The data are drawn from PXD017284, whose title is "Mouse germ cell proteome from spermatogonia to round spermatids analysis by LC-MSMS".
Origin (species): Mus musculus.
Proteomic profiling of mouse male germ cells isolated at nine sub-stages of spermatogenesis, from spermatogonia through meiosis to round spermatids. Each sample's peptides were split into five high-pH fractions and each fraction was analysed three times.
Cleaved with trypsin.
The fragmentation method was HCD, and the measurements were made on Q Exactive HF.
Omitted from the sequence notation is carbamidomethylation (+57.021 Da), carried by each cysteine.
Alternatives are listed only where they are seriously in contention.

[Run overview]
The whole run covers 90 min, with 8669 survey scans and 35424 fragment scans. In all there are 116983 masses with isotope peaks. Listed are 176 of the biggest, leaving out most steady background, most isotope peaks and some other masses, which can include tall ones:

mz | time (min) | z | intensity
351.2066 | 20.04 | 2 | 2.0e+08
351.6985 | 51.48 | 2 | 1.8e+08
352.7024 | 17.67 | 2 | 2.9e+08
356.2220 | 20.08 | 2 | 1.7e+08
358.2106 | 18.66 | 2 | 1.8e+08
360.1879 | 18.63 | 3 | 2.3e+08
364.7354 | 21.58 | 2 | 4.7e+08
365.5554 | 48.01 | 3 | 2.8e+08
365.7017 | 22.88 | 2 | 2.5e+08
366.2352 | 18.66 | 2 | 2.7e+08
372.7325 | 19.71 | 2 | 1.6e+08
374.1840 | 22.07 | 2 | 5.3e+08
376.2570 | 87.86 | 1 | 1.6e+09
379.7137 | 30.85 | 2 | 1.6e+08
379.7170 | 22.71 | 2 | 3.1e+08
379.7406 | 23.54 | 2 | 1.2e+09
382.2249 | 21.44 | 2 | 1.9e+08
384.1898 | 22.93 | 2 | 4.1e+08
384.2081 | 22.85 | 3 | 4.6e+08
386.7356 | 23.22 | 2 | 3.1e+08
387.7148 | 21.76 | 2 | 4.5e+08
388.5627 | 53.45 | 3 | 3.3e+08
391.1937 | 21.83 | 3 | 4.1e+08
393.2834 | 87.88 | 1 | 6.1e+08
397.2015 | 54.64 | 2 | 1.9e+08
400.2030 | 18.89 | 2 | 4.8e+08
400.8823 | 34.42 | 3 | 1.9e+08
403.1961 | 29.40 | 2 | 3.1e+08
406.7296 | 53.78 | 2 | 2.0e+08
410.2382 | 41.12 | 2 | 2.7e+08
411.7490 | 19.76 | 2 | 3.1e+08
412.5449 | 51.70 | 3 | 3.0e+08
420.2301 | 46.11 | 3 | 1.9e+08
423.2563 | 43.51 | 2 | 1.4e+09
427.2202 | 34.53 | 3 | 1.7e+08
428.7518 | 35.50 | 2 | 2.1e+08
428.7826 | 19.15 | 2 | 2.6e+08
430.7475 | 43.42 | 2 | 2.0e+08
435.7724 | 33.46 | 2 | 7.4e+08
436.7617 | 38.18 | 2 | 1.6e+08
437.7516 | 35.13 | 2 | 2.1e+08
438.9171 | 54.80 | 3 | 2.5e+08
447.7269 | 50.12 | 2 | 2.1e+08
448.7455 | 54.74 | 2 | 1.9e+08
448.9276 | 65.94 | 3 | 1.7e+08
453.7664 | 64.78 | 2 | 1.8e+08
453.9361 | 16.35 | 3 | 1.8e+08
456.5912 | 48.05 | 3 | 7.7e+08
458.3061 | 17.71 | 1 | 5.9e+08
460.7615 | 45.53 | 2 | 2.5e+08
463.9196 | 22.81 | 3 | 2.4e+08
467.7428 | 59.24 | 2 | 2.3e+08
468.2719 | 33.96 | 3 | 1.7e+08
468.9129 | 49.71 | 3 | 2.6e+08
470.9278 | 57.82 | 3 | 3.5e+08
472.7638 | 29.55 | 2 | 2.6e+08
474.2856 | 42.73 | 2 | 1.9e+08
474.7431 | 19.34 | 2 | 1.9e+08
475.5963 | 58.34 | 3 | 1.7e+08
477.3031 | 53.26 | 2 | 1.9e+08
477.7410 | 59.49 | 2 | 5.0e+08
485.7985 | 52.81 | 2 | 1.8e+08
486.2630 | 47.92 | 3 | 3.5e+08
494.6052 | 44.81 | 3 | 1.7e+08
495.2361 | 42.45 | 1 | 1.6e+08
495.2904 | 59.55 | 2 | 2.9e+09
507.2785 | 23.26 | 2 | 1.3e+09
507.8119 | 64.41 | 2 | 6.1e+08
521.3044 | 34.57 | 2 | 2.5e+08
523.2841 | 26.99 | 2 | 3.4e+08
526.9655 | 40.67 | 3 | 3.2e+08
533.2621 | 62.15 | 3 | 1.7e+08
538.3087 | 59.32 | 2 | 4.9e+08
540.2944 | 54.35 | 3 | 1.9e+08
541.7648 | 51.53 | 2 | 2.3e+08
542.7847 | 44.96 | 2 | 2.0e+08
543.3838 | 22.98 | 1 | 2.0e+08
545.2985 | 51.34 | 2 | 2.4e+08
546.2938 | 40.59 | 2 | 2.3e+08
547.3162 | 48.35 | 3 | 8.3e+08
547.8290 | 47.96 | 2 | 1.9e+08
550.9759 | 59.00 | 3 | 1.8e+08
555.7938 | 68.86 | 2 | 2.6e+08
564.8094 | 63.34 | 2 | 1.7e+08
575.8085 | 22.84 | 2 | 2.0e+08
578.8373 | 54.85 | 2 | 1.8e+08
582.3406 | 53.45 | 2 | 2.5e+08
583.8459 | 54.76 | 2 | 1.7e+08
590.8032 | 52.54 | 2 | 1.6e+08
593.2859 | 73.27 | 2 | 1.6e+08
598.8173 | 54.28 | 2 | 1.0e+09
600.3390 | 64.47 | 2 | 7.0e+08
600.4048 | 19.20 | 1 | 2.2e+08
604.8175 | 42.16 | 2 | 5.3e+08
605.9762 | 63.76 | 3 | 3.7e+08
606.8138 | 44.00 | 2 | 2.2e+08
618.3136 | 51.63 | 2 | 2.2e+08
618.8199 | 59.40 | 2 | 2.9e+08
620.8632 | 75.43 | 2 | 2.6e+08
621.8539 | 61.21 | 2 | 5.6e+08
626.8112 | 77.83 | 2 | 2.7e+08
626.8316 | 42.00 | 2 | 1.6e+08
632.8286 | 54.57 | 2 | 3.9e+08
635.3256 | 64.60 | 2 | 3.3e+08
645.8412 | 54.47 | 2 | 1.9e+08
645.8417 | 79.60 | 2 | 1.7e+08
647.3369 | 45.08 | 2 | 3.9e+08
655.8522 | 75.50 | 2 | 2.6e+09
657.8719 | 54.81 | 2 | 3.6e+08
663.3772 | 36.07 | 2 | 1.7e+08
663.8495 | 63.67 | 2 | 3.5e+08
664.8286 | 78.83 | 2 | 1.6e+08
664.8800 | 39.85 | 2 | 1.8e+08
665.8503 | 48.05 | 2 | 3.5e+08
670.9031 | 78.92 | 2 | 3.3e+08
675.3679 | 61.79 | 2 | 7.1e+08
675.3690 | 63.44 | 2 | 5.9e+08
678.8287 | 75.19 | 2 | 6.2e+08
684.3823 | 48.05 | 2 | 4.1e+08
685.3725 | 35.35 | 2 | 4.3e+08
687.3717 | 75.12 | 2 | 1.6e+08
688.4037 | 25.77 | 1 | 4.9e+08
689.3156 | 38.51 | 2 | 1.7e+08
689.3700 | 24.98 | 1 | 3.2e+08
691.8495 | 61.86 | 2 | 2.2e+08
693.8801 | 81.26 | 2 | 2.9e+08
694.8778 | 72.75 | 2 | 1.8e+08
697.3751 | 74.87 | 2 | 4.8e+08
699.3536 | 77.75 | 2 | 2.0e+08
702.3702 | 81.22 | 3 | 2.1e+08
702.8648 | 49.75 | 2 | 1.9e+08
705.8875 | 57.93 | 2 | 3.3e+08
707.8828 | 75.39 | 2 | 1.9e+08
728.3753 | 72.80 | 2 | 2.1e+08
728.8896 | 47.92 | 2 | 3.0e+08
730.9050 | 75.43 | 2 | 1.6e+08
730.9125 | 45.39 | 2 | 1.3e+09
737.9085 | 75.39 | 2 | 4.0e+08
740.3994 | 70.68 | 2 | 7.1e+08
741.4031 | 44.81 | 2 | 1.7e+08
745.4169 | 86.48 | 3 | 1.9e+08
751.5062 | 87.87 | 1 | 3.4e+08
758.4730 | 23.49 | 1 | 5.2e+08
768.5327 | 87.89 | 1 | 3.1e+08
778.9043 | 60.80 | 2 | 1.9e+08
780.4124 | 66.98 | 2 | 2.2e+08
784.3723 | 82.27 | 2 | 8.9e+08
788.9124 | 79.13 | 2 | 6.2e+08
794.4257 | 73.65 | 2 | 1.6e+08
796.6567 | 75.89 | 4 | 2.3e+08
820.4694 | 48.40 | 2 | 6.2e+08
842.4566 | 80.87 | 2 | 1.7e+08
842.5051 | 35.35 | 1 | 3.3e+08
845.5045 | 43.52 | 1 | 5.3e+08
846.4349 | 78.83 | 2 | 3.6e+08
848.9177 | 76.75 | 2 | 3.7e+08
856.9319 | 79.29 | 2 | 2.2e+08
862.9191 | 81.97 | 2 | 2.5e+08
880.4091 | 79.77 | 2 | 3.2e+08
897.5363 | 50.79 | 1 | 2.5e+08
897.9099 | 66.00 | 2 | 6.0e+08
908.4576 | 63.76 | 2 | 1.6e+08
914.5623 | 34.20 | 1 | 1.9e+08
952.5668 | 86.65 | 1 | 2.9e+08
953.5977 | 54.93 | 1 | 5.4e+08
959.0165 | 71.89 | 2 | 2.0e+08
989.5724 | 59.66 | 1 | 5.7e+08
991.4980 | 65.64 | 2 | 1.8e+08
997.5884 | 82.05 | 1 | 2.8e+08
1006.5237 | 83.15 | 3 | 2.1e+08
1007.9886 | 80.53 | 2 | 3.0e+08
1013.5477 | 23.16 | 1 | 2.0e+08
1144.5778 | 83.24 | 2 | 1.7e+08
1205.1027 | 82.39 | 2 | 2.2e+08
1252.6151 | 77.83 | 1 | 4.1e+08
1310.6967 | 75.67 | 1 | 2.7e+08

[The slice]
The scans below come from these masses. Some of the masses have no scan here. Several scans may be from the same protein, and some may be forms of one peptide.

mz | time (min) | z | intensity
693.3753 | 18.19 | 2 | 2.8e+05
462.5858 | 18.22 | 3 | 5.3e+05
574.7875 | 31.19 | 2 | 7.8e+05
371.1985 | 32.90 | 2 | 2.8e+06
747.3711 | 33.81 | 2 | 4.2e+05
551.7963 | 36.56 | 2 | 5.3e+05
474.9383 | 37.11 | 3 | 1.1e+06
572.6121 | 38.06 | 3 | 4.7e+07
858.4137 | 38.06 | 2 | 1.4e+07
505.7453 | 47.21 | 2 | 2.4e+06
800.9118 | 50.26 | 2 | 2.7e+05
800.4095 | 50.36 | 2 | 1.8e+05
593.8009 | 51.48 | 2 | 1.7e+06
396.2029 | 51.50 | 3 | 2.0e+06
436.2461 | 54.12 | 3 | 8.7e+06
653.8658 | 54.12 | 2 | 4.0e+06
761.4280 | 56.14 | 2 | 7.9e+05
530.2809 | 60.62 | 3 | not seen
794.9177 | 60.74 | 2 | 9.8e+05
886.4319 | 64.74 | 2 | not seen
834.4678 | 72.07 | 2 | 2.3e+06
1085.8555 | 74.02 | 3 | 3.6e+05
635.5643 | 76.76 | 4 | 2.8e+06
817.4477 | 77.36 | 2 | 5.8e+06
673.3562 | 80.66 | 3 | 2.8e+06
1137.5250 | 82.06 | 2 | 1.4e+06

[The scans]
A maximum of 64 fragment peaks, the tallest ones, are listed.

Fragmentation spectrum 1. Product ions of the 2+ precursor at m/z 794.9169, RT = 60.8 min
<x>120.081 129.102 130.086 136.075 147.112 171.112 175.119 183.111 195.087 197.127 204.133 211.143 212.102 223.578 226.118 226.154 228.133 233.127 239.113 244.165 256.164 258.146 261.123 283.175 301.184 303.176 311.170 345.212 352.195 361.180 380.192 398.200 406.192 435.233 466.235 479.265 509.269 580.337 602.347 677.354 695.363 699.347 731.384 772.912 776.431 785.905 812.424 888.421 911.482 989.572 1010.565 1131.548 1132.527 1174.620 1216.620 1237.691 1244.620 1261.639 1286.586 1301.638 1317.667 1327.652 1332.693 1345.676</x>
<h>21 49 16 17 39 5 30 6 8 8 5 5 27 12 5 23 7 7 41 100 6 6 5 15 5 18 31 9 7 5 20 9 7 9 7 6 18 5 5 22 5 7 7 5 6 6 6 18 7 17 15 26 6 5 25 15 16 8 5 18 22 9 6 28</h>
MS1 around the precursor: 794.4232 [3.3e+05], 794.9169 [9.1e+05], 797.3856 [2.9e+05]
Peak annotations: {"147.112": "y1 +K", "244.165": "y2 +P", "345.212": "y3 +T", "602.347": "y6 +SGL", "888.421": "b8", "1131.548": "b11 +VSG", "1244.620": "b12 +L", "1345.676": "b13 +T", "129.102": "y1-H2O", "130.086": "y1-NH3", "226.154": "y2-H2O", "1327.652": "b13-H2O", "785.905": "prec-H2O(2+)", "258.146": "internal SGL"}
Ranking:
* ADRDISMVVSGLTPK	90%
From: Breast cancer type 1 susceptibility protein homolog (Brca1, P48754)

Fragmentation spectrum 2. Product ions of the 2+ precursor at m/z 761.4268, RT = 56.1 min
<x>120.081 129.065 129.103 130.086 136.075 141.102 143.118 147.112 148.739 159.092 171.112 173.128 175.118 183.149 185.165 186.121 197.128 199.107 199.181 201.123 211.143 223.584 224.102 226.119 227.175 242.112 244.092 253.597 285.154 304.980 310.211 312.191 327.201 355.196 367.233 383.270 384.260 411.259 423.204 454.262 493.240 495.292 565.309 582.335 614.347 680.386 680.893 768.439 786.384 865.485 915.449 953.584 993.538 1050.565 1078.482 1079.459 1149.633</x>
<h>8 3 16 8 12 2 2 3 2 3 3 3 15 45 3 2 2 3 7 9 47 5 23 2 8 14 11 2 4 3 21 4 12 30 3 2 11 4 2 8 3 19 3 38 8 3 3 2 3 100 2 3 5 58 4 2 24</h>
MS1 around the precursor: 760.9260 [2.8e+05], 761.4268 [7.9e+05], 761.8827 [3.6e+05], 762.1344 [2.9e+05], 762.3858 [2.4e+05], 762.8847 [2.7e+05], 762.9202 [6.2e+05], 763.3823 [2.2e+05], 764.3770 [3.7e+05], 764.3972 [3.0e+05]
Peak annotations: none
Ranking: unassigned

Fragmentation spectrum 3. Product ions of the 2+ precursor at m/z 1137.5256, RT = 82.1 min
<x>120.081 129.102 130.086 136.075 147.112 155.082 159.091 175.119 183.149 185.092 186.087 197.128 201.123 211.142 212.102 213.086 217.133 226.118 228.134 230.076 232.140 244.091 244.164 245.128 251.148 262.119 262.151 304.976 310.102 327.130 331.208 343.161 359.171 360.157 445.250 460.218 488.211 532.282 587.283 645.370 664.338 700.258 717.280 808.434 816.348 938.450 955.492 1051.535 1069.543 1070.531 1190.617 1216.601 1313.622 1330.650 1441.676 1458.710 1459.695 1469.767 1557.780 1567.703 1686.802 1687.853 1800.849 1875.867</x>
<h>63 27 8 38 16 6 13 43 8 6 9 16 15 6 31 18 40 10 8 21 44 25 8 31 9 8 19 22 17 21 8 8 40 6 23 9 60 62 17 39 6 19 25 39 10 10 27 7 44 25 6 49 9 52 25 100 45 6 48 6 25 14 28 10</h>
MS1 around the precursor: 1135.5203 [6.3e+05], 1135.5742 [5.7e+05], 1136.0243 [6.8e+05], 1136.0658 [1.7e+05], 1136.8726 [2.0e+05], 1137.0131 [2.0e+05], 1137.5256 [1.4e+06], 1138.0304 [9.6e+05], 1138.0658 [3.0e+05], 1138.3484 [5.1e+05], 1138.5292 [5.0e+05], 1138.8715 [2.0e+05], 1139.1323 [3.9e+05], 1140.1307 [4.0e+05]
Peak annotations: {"175.119": "y1 +R", "232.140": "y2 +G", "331.208": "y3 +V", "445.250": "y4 +N", "532.282": "y5 +S", "645.370": "y6 +L", "808.434": "y7 +Y", "955.492": "y8 +F", "1069.543": "y9 +N", "1216.601": "y10 +F", "1330.650": "y11 +N", "1458.710": "y12 +Q", "1557.780": "y13 +V", "1686.802": "y14 +E", "1800.849": "y15 +N", "230.076": "b2 +ND", "327.130": "b3 +P", "717.280": "b6 +FNE", "816.348": "b7 +V", "1051.535": "y9-H2O", "1313.622": "y11-NH3", "1441.676": "y12-NH3", "310.102": "b3-NH3", "700.258": "b6-NH3", "185.092": "internal DP-CO", "201.123": "internal LS", "213.086": "internal DP", "217.133": "internal PF-CO", "228.134": "internal VQ", "244.091": "internal NE", "245.128": "internal PF", "262.119": "internal FN", "343.161": "internal NEV", "359.171": "internal PFN", "360.157": "internal DPF", "488.211": "internal PFNE", "587.283": "internal PFNEV", "120.081": "imm(F)", "136.075": "imm(Y)"}
Ranking:
* NDPFNEVQNFNFYLSNVGR	99%
From: RNA polymerase II elongation factor ELL2 (Ell2, Q3UKU1)

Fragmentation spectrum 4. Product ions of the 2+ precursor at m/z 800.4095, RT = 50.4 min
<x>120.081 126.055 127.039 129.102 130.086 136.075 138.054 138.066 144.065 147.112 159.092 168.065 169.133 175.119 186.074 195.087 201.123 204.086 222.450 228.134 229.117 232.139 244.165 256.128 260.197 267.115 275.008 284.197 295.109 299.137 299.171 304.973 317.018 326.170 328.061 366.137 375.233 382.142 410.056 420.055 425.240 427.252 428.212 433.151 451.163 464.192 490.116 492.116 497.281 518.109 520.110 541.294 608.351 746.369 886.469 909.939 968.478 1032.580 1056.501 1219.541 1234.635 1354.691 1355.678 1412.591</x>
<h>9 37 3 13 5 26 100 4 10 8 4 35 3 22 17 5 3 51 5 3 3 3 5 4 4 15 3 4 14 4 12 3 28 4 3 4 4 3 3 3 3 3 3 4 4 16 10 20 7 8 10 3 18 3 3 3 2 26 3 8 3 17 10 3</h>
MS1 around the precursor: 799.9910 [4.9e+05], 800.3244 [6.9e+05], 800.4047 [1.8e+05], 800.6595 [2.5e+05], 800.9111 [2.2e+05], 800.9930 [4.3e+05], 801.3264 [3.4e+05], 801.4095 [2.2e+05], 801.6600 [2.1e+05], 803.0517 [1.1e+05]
Peak annotations: {"147.112": "y1 +K", "608.351": "y5", "1032.580": "y9", "295.109": "b2 +MY", "382.142": "b3 +S", "129.102": "y1-H2O", "130.086": "y1-NH3", "451.163": "b4-H2O", "267.115": "a2", "136.075": "imm(Y)"}
Ranking:
* MYSSVPVEVPLNHK	90%
From: U11/U12 small nuclear ribonucleoprotein 48 kDa protein (Snrnp48, Q9D361)

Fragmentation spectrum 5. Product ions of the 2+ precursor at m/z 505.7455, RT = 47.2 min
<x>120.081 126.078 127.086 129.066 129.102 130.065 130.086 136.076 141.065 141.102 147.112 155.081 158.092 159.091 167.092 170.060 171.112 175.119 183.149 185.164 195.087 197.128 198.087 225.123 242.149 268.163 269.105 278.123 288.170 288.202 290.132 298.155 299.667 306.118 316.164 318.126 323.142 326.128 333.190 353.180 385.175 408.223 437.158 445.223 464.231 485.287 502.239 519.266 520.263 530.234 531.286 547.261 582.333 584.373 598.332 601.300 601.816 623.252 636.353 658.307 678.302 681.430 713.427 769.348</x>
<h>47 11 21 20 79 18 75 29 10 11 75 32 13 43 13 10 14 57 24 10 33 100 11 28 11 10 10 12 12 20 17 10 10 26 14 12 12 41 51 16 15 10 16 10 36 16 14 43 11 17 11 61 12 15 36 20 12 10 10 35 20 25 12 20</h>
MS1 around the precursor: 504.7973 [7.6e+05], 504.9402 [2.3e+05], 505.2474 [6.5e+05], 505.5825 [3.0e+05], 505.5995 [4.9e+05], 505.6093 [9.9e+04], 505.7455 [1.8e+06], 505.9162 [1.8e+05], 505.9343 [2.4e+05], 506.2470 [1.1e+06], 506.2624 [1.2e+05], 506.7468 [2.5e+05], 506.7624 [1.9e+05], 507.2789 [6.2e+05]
Peak annotations: {"147.112": "y1 +K", "333.190": "y2 +W", "464.231": "y3 +M", "658.307": "y5 +GH", "225.123": "b2 +(-17.03)-QL", "353.180": "b3 +Q", "547.261": "b5 +GH", "678.302": "b6 +M", "129.102": "y1-H2O", "130.086": "y1-NH3", "316.164": "y2-NH3", "769.348": "y6-NH3", "385.175": "y6-NH3(2+)", "530.234": "b5-NH3", "197.128": "a2", "519.266": "a5", "167.092": "internal GH-CO", "195.087": "internal GH", "242.149": "internal LQ", "269.105": "internal HM", "290.132": "internal MW-CO", "318.126": "internal MW", "323.142": "internal QGH", "326.128": "internal GHM", "159.091": "imm(W)"}
Ranking:
* (-17.03)-QLQGHMWK	99%
From: Enolase-phosphatase E1 (Enoph1, Q8BGB7)

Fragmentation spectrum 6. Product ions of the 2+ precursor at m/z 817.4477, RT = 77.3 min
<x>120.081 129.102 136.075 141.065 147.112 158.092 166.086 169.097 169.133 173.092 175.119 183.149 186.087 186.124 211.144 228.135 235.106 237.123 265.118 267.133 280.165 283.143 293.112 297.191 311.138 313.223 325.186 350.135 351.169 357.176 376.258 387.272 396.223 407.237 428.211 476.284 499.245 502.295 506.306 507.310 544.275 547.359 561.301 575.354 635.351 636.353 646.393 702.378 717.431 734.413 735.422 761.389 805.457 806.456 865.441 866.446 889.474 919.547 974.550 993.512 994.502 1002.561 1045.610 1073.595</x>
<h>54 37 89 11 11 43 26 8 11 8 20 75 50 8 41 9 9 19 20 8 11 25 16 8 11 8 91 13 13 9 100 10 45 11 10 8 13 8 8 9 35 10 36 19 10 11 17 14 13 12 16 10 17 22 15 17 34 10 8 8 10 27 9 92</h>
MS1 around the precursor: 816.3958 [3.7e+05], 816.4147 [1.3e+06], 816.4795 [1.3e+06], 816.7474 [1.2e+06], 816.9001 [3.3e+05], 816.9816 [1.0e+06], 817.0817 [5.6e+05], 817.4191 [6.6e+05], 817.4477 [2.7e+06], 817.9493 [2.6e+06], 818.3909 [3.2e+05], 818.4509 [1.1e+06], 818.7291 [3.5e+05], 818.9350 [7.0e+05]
Peak annotations: {"166.086": "y1 +F", "237.123": "y2 +A", "351.169": "y3 +N", "561.301": "y5 +PI", "313.223": "b3 +KLA", "476.284": "b4 +Y", "575.354": "b5 +V", "646.393": "b6 +A", "717.431": "b7 +A", "889.474": "b9 +GD", "1002.561": "b10 +L", "1073.595": "b11 +A", "544.275": "y5-NH3", "547.359": "a5", "325.186": "internal PIN", "357.176": "internal AGDL", "396.223": "internal APIN", "120.081": "imm(F)", "136.075": "imm(Y)"}
Ranking:
* KLAYVAAGDLAPINAF	99%
From: Ubiquitin-like modifier-activating enzyme 1 (Uba1, Q02053)

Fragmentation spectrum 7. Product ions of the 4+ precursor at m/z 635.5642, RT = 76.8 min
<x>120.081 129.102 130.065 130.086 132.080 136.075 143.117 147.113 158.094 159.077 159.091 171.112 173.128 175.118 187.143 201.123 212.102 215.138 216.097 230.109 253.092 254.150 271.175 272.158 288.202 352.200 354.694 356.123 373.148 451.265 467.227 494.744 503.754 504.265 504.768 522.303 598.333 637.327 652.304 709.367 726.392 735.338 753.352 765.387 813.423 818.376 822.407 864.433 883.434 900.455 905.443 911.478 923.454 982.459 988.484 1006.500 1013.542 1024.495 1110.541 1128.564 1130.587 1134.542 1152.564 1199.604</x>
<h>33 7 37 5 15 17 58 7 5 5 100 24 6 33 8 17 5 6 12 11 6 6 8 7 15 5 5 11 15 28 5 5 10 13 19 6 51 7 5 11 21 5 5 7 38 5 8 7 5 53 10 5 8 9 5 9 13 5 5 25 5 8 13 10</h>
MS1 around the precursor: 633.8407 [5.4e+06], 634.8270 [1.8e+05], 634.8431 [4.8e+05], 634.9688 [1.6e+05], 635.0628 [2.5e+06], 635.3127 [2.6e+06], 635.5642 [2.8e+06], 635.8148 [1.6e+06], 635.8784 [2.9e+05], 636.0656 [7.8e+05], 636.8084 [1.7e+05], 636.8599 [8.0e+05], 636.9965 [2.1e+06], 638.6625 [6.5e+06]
Peak annotations: {"175.118": "y1 +R", "288.202": "y2 +L", "451.265": "y3 +Y", "598.333": "y4 +F", "726.392": "y5 +Q", "813.423": "y6 +S", "900.455": "y7 +S", "1013.542": "y8 +L", "1128.564": "y9 +D", "1199.604": "y10 +A", "171.112": "b2 +AV", "272.158": "b3 +T", "522.303": "b5 +LH", "637.327": "b6 +D", "765.387": "b7 +Q", "822.407": "b8 +G", "923.454": "b9 +T", "1024.495": "b10 +T", "1152.564": "b11 +Q", "158.094": "y1-NH3", "271.175": "y2-NH3", "709.367": "y5-NH3", "883.434": "y7-NH3", "254.150": "b3-H2O", "905.443": "b9-H2O", "1006.500": "b10-H2O", "503.754": "b10-H2O(2+)", "1134.542": "b11-H2O", "143.117": "a2", "159.077": "internal GT", "173.128": "internal VT-CO", "187.143": "internal TL-CO", "201.123": "internal VT", "215.138": "internal TL", "216.097": "internal SQ", "253.092": "internal HD", "373.148": "internal WAD", "467.227": "internal TLHD", "120.081": "imm(F)", "136.075": "imm(Y)", "159.091": "imm(W)"}
Ranking:
* AVTLHDQGTTQWADLSSQFYLR via the M+2 peak	99%
From: Ubiquitin-like modifier-activating enzyme 1 (Uba1, Q02053)

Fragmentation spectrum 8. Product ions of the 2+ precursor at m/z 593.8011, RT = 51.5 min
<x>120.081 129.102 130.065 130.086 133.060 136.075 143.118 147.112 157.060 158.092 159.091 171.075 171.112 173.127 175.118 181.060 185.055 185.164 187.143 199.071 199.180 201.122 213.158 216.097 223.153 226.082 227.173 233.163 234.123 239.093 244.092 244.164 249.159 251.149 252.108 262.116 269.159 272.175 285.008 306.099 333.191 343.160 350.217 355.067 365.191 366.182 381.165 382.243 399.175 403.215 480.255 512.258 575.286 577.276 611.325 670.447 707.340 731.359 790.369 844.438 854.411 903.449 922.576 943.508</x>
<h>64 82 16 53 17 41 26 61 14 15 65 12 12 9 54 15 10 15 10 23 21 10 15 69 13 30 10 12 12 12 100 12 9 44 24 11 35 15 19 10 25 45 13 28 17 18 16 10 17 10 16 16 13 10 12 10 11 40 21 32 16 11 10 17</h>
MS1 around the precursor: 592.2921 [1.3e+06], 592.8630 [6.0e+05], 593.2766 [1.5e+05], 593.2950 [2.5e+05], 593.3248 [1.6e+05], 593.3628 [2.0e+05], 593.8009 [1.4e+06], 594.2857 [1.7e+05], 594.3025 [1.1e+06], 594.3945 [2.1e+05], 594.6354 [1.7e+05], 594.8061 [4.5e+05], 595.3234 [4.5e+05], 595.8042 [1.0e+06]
Peak annotations: {"147.112": "y1 +K", "333.191": "y2 +W", "480.255": "y3 +F", "731.359": "y5 +HN", "366.182": "y5(2+)", "844.438": "y6 +L", "943.508": "y7 +V", "244.092": "b2 +NE", "343.160": "b3 +V", "707.340": "b6 +LHN", "854.411": "b7 +F", "129.102": "y1-H2O", "130.086": "y1-NH3", "577.276": "y4-NH3", "226.082": "b2-H2O", "575.286": "b5-H2O", "216.097": "a2", "185.164": "internal VL-CO", "213.158": "internal VL", "223.153": "internal LH-CO", "234.123": "internal NF-CO", "251.149": "internal LH", "252.108": "internal HN", "262.116": "internal NF", "350.217": "internal VLH", "365.191": "internal LHN", "399.175": "internal HNF", "512.258": "internal LHNF", "120.081": "imm(F)", "159.091": "imm(W)"}
Ranking:
* NEVLHNFWK	99%
From: TATA box-binding protein-associated factor RNA polymerase I subunit B (Taf1b, P97358)

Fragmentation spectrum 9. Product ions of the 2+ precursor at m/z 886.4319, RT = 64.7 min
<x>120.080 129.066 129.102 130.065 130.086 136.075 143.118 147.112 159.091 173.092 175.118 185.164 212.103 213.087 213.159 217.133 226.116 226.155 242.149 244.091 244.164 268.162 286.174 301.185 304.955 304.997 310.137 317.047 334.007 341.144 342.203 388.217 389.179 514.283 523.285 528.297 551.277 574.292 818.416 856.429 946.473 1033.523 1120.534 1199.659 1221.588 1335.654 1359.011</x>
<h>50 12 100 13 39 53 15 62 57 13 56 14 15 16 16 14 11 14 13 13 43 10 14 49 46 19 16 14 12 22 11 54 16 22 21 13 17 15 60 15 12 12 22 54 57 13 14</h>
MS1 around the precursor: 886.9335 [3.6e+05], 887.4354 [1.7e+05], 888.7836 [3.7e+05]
Peak annotations: {"147.112": "y1 +K", "244.164": "y2 +P", "301.185": "y3 +G", "388.217": "y4 +S", "574.292": "y5 +W", "818.416": "y7 +PF", "946.473": "y9 +GA", "1120.534": "y11 +SS", "1221.588": "y12 +T", "310.137": "b3 +PPD", "551.277": "b5 +QL", "129.102": "y1-H2O", "130.086": "y1-NH3", "226.155": "y2-H2O", "523.285": "a5", "129.066": "internal GA", "213.087": "internal PD", "226.116": "internal GAP", "242.149": "internal QL", "244.091": "internal DQ", "341.144": "internal PDQ", "120.080": "imm(F)", "159.091": "imm(W)"}
Ranking:
* PPDQLTSSGAPFWSGPK	99%
From: Ubiquitin-like modifier-activating enzyme 1 (Uba1, Q02053)

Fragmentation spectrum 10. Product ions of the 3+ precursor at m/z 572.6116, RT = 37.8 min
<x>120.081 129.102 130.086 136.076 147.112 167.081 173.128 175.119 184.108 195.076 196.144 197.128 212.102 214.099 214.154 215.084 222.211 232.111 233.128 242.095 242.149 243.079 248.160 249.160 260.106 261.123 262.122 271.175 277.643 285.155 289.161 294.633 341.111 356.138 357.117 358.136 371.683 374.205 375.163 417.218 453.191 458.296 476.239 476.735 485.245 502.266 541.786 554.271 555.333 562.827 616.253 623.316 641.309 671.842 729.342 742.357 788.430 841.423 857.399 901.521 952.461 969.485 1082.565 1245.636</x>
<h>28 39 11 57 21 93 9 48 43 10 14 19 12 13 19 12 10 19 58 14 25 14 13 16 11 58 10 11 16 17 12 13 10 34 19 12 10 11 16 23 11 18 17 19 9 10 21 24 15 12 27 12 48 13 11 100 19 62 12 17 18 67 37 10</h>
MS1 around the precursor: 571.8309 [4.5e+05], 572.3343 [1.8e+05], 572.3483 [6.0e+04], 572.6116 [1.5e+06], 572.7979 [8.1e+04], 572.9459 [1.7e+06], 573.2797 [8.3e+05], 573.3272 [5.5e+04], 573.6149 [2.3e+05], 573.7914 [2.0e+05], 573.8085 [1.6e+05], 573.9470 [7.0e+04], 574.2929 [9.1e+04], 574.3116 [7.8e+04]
Peak annotations: {"175.119": "y1 +R", "289.161": "y2 +N", "417.218": "y3 +Q", "554.271": "y4 +H", "277.643": "y4(2+)", "641.309": "y5 +S", "742.357": "y6 +T", "371.683": "y6(2+)", "841.423": "y7 +V", "969.485": "y8 +Q", "485.245": "y8(2+)", "1082.565": "y9 +I", "541.786": "y9(2+)", "1245.636": "y10 +Y", "623.316": "y10(2+)", "671.842": "y11(2+) +P", "260.106": "b2 +QM", "952.461": "y8-NH3", "476.239": "y8-H2O(2+)", "476.735": "y8-NH3(2+)", "242.095": "b2-H2O", "243.079": "b2-NH3", "356.138": "b3-H2O", "357.117": "b3-NH3", "453.191": "b4-H2O", "616.253": "b5-H2O", "729.342": "b6-H2O", "857.399": "b7-H2O", "232.111": "a2", "184.108": "internal NP-CO", "212.102": "internal NP", "214.154": "internal IQ-CO", "233.128": "internal PY-CO", "242.149": "internal IQ", "261.123": "internal PY", "374.205": "internal PYI", "375.163": "internal NPY", "502.266": "internal PYIQ", "136.076": "imm(Y)"}
Ranking:
* QMNPYIQVTSHQNR	99%
From: Ubiquitin-like modifier-activating enzyme 1 (Uba1, Q02053)

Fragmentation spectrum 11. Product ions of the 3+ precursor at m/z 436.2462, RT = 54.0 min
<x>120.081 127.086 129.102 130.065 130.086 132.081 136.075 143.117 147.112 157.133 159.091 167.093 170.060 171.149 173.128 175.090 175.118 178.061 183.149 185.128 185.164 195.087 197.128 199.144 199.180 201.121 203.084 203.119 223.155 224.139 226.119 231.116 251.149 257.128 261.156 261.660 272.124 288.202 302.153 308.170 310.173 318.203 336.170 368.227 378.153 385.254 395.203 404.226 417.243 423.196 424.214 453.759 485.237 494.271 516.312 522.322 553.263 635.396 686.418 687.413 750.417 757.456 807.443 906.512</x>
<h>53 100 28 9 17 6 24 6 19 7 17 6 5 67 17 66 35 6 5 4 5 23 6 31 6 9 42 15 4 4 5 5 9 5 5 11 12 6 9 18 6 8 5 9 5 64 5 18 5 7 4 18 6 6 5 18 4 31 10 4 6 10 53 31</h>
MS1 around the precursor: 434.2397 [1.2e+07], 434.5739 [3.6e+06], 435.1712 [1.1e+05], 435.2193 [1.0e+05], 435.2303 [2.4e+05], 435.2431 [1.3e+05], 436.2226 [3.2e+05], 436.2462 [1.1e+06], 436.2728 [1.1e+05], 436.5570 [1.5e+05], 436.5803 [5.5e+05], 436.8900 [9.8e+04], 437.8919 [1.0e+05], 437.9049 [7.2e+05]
Peak annotations: {"175.118": "y1 +R", "288.202": "y2 +L", "385.254": "y3 +P", "261.660": "y4(2+) +H", "635.396": "y5 +L", "318.203": "y5(2+)", "750.417": "y6 +D", "807.443": "y7 +G", "404.226": "y7(2+)", "906.512": "y8 +V", "453.759": "y8(2+)", "203.084": "b2 +AM", "302.153": "b3 +V", "368.227": "y3-NH3", "175.090": "a2", "272.124": "internal VGD", "423.196": "internal GDLH"}
Ranking:
* AMVVVGDLHPLR	99%
From: Ribosome biogenesis protein SLX9 homolog (Slx9, P58468)

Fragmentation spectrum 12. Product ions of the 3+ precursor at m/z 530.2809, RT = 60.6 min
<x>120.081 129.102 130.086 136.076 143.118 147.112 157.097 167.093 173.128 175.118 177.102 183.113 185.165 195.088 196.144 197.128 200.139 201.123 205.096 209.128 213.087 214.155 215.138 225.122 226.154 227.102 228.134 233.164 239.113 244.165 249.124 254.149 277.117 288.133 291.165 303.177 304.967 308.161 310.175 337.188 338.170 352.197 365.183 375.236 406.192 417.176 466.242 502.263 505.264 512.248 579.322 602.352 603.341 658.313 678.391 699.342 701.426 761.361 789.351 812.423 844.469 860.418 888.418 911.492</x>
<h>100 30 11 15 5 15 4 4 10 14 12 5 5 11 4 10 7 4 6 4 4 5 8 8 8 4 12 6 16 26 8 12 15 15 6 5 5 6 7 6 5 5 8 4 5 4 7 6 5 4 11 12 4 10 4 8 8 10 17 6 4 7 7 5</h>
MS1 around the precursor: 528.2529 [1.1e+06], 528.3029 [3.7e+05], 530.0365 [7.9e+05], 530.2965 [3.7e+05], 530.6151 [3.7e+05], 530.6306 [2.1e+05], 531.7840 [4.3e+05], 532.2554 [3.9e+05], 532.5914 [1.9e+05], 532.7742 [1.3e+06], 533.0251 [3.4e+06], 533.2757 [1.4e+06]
The same neutral mass as scan 1, at another charge and at about the same time. Recurring here: scan 1's b8, y1, y2 and y6.
Peak annotations: {"147.112": "y1 +K", "244.165": "y2 +P", "602.352": "y6", "701.426": "y7 +V", "658.313": "b6", "789.351": "b7 +M", "888.418": "b8 +V", "129.102": "y1-H2O", "130.086": "y1-NH3", "226.154": "y2-H2O", "761.361": "a7"}
Ranking:
* ADRDISMVVSGLTPK	90%
From: Breast cancer type 1 susceptibility protein homolog (Brca1, P48754)

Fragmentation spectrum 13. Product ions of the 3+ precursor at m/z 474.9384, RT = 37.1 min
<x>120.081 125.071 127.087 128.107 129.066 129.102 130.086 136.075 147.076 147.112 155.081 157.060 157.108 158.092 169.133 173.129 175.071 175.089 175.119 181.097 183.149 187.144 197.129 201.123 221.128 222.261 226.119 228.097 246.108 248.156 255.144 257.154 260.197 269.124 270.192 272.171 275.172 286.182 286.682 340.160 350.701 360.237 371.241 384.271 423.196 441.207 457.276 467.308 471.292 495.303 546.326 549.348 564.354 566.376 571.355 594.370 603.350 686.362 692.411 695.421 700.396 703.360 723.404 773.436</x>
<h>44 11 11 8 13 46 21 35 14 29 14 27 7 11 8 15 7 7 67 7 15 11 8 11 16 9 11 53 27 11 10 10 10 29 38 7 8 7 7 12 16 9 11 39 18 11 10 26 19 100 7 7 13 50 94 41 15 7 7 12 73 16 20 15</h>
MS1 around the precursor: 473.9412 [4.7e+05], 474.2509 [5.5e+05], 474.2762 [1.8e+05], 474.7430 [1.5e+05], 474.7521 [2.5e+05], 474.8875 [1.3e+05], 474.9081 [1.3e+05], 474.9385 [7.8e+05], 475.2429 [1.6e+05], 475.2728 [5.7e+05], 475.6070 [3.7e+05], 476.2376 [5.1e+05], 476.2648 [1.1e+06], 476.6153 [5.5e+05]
Peak annotations: {"147.112": "y1 +K", "260.197": "y2 +L", "546.326": "y5 +NAT", "603.350": "y6 +G", "700.396": "y7 +P", "350.701": "y7(2+)", "270.192": "b2 +RL", "495.303": "b4 +PQ", "248.156": "b4(2+)", "594.370": "b5 +V", "723.404": "b6 +E", "129.102": "y1-H2O", "130.086": "y1-NH3", "127.087": "b2-NH3(2+)", "175.119": "b3-H2O(2+)", "467.308": "a4", "566.376": "a5", "695.421": "a6", "269.124": "internal PGN", "340.160": "internal PGNA", "441.207": "internal PGNAT"}
Ranking:
* RLPQVEPGNATLK	99%
From: Breast cancer type 1 susceptibility protein homolog (Brca1, P48754)

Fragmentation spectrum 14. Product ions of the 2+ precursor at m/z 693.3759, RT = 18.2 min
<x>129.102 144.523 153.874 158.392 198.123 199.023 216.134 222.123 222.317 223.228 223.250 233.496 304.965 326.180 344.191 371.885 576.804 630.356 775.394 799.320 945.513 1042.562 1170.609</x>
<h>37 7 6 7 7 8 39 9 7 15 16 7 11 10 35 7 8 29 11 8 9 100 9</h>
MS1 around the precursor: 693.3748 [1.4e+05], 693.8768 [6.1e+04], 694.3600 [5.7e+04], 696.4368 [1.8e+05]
Peak annotations: {"775.394": "y7", "945.513": "y9 +GI", "1042.562": "y10 +P", "1170.609": "y11 +Q", "216.134": "b2 +SK", "344.191": "b3 +Q", "576.804": "y11-H2O(2+)", "198.123": "b2-H2O", "326.180": "b3-H2O"}
Ranking:
* SKQPGIAVSQQSR	90%
From: Breast cancer type 1 susceptibility protein homolog (Brca1, P48754)

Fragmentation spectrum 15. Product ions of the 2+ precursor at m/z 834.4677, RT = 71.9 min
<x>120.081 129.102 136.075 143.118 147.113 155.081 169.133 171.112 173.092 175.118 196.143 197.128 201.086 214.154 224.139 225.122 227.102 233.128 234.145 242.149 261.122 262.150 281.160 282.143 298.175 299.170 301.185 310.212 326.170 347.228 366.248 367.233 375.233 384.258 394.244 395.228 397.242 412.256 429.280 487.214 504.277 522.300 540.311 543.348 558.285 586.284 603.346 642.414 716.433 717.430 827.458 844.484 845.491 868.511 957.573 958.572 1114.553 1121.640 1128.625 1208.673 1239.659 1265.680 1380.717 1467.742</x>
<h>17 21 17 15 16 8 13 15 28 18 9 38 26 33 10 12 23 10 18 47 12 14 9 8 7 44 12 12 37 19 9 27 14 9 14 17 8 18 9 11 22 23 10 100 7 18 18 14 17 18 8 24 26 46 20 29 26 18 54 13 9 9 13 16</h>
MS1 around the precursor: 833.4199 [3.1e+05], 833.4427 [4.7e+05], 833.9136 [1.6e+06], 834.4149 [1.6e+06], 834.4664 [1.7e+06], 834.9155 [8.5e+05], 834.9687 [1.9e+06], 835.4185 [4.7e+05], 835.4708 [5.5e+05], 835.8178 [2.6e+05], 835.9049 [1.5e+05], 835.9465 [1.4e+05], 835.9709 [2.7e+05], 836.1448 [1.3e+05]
Peak annotations: {"147.113": "y1 +K", "234.145": "y2 +S", "347.228": "y3 +L", "543.348": "y5 +PV", "642.414": "y6 +V", "868.511": "y8 +PE", "1128.625": "y10 +PY", "242.149": "b2 +QL", "299.170": "b3 +G", "412.256": "b4 +L", "540.311": "b5 +Q", "129.102": "y1-H2O", "1239.659": "y11-NH3", "224.139": "b2-H2O", "225.122": "b2-NH3", "281.160": "b3-H2O", "282.143": "b3-NH3", "394.244": "b4-H2O", "395.228": "b4-NH3", "522.300": "b5-H2O", "214.154": "a2", "384.258": "a4", "143.118": "internal LG-CO", "169.133": "internal VP-CO", "171.112": "internal LG", "197.128": "internal VP", "227.102": "internal PE", "233.128": "internal PY-CO", "261.122": "internal PY", "310.212": "internal PVL", "326.170": "internal PEV", "397.242": "internal PVLS", "487.214": "internal PYPE", "586.284": "internal PYPEV", "136.075": "imm(Y)"}
Ranking:
* QLGLQPYPEVPVLSK	99%
From: Receptor-interacting serine/threonine-protein kinase 2 (Ripk2, P58801)

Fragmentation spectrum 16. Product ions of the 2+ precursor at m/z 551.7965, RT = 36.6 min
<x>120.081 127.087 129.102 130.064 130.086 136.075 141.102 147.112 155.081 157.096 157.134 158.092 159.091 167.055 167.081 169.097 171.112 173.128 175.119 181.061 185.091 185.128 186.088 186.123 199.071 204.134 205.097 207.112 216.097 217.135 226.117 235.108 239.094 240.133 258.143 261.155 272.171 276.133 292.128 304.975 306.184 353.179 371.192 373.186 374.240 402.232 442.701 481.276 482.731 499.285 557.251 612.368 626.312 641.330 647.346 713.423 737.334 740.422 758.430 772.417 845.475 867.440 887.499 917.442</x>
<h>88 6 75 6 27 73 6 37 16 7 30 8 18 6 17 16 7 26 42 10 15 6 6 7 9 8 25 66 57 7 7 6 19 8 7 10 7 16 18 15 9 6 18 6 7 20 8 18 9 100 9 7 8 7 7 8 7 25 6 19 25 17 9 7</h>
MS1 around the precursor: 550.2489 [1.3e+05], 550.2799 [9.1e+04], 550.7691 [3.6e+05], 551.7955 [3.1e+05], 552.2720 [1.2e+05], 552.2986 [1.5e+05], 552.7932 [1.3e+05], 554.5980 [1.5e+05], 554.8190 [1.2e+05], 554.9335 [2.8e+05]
Peak annotations: {"147.112": "y1 +K", "402.232": "y4 +PGT", "499.285": "y5 +P", "612.368": "y6 +L", "740.422": "y8 +GA", "887.499": "y9 +F", "216.097": "b2 +SQ", "129.102": "y1-H2O", "130.086": "y1-NH3", "481.276": "y5-H2O", "199.071": "b2-NH3", "276.133": "internal FGA", "353.179": "internal PPGT", "120.081": "imm(F)"}
Ranking:
* SQFGALPPGTK	99%
From: Protein diaphanous homolog 3 (Diaph3, Q9Z207)

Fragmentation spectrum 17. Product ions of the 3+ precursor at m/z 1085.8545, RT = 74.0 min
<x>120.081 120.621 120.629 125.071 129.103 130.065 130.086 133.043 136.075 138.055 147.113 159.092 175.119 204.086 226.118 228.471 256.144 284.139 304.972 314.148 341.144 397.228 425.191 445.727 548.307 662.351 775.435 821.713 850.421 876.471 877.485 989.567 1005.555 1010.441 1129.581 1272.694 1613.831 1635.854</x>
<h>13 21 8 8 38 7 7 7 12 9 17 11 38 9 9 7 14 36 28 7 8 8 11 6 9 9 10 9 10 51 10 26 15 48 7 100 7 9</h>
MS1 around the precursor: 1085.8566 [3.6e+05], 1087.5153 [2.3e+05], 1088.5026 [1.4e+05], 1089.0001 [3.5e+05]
Peak annotations: {"147.113": "y1 +K", "548.307": "y5", "662.351": "y6 +N", "775.435": "y7 +L", "876.471": "y8 +T", "989.567": "y9 +I", "1272.694": "y11 +PW", "425.191": "b3 +WTH", "850.421": "b7", "1010.441": "b8 +C", "129.103": "y1-H2O", "130.086": "y1-NH3", "226.118": "internal PQ", "256.144": "internal PW-CO", "284.139": "internal PW", "341.144": "internal PEN", "133.043": "imm(C(cam))", "159.092": "imm(W)"}
Ranking:
* WTHPQSLCPENSGATTDVPWITLNSSVQK via the M+2 peak	90%
From: Breast cancer type 1 susceptibility protein homolog (Brca1, P48754)

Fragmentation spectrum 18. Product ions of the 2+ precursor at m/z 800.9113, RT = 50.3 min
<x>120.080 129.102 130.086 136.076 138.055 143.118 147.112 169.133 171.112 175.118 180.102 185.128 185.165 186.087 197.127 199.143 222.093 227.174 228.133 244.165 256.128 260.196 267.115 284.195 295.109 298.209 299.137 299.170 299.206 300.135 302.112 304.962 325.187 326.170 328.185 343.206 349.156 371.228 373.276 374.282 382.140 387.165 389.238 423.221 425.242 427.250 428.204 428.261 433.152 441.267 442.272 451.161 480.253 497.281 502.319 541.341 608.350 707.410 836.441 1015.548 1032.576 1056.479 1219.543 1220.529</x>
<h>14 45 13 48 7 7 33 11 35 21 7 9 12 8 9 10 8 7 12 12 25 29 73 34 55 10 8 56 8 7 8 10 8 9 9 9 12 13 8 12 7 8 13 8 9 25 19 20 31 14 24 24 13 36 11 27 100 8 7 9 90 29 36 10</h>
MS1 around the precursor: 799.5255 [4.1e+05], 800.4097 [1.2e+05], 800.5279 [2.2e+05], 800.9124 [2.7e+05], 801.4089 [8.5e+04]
Peak annotations: {"147.112": "y1 +K", "608.350": "y5", "707.410": "y6 +V", "1032.576": "y9 +PVE", "295.109": "b2 +MY", "382.140": "b3 +S", "129.102": "y1-H2O", "130.086": "y1-NH3", "1015.548": "y9-NH3", "451.161": "b4-H2O", "267.115": "a2", "325.187": "internal PLN", "326.170": "internal PVE", "328.185": "internal VEV", "136.076": "imm(Y)"}
Ranking:
* MYSSVPVEVPLNHK via the M+1 peak	85%
* something unlisted	15%
From: U11/U12 small nuclear ribonucleoprotein 48 kDa protein (Snrnp48, Q9D361)

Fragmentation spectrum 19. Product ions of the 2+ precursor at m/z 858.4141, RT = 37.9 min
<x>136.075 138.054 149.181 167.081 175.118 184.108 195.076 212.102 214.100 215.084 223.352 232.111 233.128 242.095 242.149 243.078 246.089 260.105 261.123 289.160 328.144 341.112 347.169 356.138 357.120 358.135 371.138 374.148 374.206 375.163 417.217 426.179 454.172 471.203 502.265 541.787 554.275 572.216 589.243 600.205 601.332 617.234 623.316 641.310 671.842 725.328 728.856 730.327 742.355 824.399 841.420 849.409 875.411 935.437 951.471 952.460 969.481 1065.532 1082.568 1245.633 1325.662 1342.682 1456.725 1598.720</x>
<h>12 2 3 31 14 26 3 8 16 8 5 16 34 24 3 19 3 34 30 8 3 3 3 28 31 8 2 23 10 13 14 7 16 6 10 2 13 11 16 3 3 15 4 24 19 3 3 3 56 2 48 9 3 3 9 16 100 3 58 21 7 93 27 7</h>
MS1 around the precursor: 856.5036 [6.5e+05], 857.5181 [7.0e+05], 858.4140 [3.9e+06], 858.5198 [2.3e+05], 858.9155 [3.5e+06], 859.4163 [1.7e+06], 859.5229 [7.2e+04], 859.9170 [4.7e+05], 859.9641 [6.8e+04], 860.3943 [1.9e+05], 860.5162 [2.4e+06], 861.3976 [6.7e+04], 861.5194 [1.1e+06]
Same neutral mass as scan 10, in a different charge state and at about the same time. The peaks in common include scan 10's y6, y7, y8, y9, y9(2+), y10, y10(2+) and y11(2+).
Peak annotations: {"175.118": "y1 +R", "289.160": "y2 +N", "417.217": "y3 +Q", "554.275": "y4 +H", "641.310": "y5 +S", "742.355": "y6 +T", "841.420": "y7 +V", "969.481": "y8 +Q", "1082.568": "y9 +I", "541.787": "y9(2+)", "1245.633": "y10 +Y", "623.316": "y10(2+)", "1342.682": "y11 +P", "671.842": "y11(2+)", "1456.725": "y12 +N", "260.105": "b2 +QM", "374.148": "b3 +N", "471.203": "b4 +P", "875.411": "b7 +YIQ", "725.328": "y6-NH3", "824.399": "y7-NH3", "951.471": "y8-H2O", "952.460": "y8-NH3", "1065.532": "y9-NH3", "1325.662": "y11-NH3", "242.095": "b2-H2O", "243.078": "b2-NH3", "356.138": "b3-H2O", "357.120": "b3-NH3", "454.172": "b4-NH3", "617.234": "b5-NH3", "730.327": "b6-NH3", "232.111": "a2", "849.409": "prec-H2O(2+)", "184.108": "internal NP-CO", "212.102": "internal NP", "233.128": "internal PY-CO", "242.149": "internal IQ", "246.089": "internal MN", "261.123": "internal PY", "374.206": "internal PYI", "375.163": "internal NPY", "502.265": "internal PYIQ", "601.332": "internal PYIQV", "136.075": "imm(Y)"}
Ranking:
* QMNPYIQVTSHQNR	99%
From: Ubiquitin-like modifier-activating enzyme 1 (Uba1, Q02053)

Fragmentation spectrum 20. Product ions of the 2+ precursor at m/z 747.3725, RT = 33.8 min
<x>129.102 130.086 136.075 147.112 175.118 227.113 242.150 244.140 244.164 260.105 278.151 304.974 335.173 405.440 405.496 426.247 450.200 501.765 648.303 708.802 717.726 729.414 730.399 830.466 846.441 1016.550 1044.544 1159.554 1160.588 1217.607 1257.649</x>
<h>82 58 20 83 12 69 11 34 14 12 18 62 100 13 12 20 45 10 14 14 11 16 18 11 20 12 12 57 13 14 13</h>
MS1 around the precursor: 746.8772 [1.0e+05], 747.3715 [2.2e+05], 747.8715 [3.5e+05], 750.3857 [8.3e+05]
Peak annotations: none
Ranking: unassigned

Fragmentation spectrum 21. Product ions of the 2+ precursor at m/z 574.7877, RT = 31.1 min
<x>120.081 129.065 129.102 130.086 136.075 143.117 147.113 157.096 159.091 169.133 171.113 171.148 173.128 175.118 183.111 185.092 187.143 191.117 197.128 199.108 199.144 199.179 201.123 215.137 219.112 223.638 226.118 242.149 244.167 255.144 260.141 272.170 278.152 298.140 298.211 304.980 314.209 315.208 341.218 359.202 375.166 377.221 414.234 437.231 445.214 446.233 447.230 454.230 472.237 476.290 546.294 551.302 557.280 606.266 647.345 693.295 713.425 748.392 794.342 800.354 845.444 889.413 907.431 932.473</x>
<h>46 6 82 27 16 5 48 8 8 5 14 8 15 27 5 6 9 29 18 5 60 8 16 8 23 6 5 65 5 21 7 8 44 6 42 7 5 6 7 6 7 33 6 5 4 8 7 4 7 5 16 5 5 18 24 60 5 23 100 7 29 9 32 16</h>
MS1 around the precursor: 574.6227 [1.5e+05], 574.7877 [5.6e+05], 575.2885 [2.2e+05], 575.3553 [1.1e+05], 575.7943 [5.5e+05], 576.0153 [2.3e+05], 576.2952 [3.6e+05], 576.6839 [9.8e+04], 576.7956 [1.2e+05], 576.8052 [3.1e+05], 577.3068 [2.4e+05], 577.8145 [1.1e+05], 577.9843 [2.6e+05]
Peak annotations: {"175.118": "y1 +R", "272.170": "y2 +P", "359.202": "y3 +S", "446.233": "y4 +S", "606.266": "y5 +C", "693.295": "y6 +S", "794.342": "y7 +T", "907.431": "y8 +L", "129.065": "b2 +AG", "242.149": "b3 +L", "255.144": "y2-NH3", "889.413": "y8-H2O", "445.214": "y8-H2O(2+)"}
Ranking:
* AGLLTSCSSPR	99%
From: Breast cancer type 1 susceptibility protein homolog (Brca1, P48754)

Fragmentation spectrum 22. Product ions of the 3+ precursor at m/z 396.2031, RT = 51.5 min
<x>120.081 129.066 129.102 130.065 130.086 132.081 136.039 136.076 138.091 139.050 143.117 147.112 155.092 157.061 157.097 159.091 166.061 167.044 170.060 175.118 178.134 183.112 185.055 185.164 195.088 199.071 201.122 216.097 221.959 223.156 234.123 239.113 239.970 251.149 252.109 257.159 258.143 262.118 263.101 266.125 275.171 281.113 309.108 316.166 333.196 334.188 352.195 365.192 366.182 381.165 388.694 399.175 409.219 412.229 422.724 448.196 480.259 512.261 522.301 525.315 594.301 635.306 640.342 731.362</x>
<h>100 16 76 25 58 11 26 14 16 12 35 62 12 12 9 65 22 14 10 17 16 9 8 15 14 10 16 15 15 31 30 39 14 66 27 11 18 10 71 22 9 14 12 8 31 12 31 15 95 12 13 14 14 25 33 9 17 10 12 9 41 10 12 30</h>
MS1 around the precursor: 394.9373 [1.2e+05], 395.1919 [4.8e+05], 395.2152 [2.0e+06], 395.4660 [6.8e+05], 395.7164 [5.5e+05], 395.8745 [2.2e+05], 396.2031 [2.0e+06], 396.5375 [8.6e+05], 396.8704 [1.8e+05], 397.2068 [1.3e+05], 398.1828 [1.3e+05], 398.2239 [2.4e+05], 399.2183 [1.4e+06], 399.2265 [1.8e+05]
Same neutral mass as scan 8, at another charge and at about the same time. Recurring here: scan 8's y1, y2, y3, y5 and y5(2+).
Peak annotations: {"147.112": "y1 +K", "333.196": "y2 +W", "480.259": "y3 +F", "594.301": "y4 +N", "731.362": "y5 +H", "366.182": "y5(2+)", "422.724": "y6(2+) +L", "129.102": "y1-H2O", "130.086": "y1-NH3", "316.166": "y2-NH3", "216.097": "a2", "365.192": "internal LHN", "399.175": "internal HNF", "448.196": "internal NFW", "512.261": "internal LHNF", "120.081": "imm(F)", "159.091": "imm(W)"}
Ranking:
* NEVLHNFWK	99%
From: TATA box-binding protein-associated factor RNA polymerase I subunit B (Taf1b, P97358)

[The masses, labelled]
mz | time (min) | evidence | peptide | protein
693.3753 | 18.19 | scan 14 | SKQPGIAVSQQSR | Brca1
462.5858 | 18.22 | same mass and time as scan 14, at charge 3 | SKQPGIAVSQQSR | Brca1
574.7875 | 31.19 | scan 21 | AGLLTSCSSPR | Brca1
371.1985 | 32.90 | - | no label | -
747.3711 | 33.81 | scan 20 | no label | -
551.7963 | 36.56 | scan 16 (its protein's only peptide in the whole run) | SQFGALPPGTK | Diaph3 (rests on one peptide)
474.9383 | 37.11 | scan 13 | RLPQVEPGNATLK | Brca1
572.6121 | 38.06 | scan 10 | QMNPYIQVTSHQNR | Uba1
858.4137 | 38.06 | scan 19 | QMNPYIQVTSHQNR | Uba1
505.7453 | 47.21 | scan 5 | (-17.03)-QLQGHMWK | Enoph1
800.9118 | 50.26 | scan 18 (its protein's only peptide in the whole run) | MYSSVPVEVPLNHK via the M+1 peak | Snrnp48 (rests on one peptide)
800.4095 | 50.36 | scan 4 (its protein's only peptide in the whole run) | MYSSVPVEVPLNHK | Snrnp48 (rests on one peptide)
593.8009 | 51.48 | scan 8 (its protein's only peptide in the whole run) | NEVLHNFWK | Taf1b (rests on one peptide)
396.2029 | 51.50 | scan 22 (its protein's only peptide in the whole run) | NEVLHNFWK | Taf1b (rests on one peptide)
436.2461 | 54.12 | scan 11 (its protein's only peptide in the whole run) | AMVVVGDLHPLR | Slx9 (rests on one peptide)
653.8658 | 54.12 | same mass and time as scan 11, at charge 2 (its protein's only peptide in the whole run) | AMVVVGDLHPLR | Slx9 (rests on one peptide)
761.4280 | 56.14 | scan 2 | no label | -
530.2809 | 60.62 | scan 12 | ADRDISMVVSGLTPK | Brca1
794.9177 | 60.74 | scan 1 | ADRDISMVVSGLTPK | Brca1
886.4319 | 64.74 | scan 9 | PPDQLTSSGAPFWSGPK | Uba1
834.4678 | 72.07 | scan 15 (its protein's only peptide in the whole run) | QLGLQPYPEVPVLSK | Ripk2 (rests on one peptide)
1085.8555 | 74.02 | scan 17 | WTHPQSLCPENSGATTDVPWITLNSSVQK via the M+2 peak | Brca1
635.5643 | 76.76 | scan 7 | AVTLHDQGTTQWADLSSQFYLR via the M+2 peak | Uba1
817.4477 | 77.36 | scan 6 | KLAYVAAGDLAPINAF | Uba1
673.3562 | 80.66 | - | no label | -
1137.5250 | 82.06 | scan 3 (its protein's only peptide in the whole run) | NDPFNEVQNFNFYLSNVGR | Ell2 (rests on one peptide)

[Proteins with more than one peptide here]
- Scans 1, 12, 13, 14, 17 and 21: 5 peptides of Breast cancer type 1 susceptibility protein homolog (Brca1, P48754). These scans cover residues 136-148, 305-317, 350-378, 698-708 and 1589-1603 of its 1812 residues.
- Scans 6, 7, 9, 10 and 19: 4 peptides of Ubiquitin-like modifier-activating enzyme 1 (Uba1, Q02053). These scans cover residues 98-119, 385-400, 538-551 and 730-746 of its 1058 residues.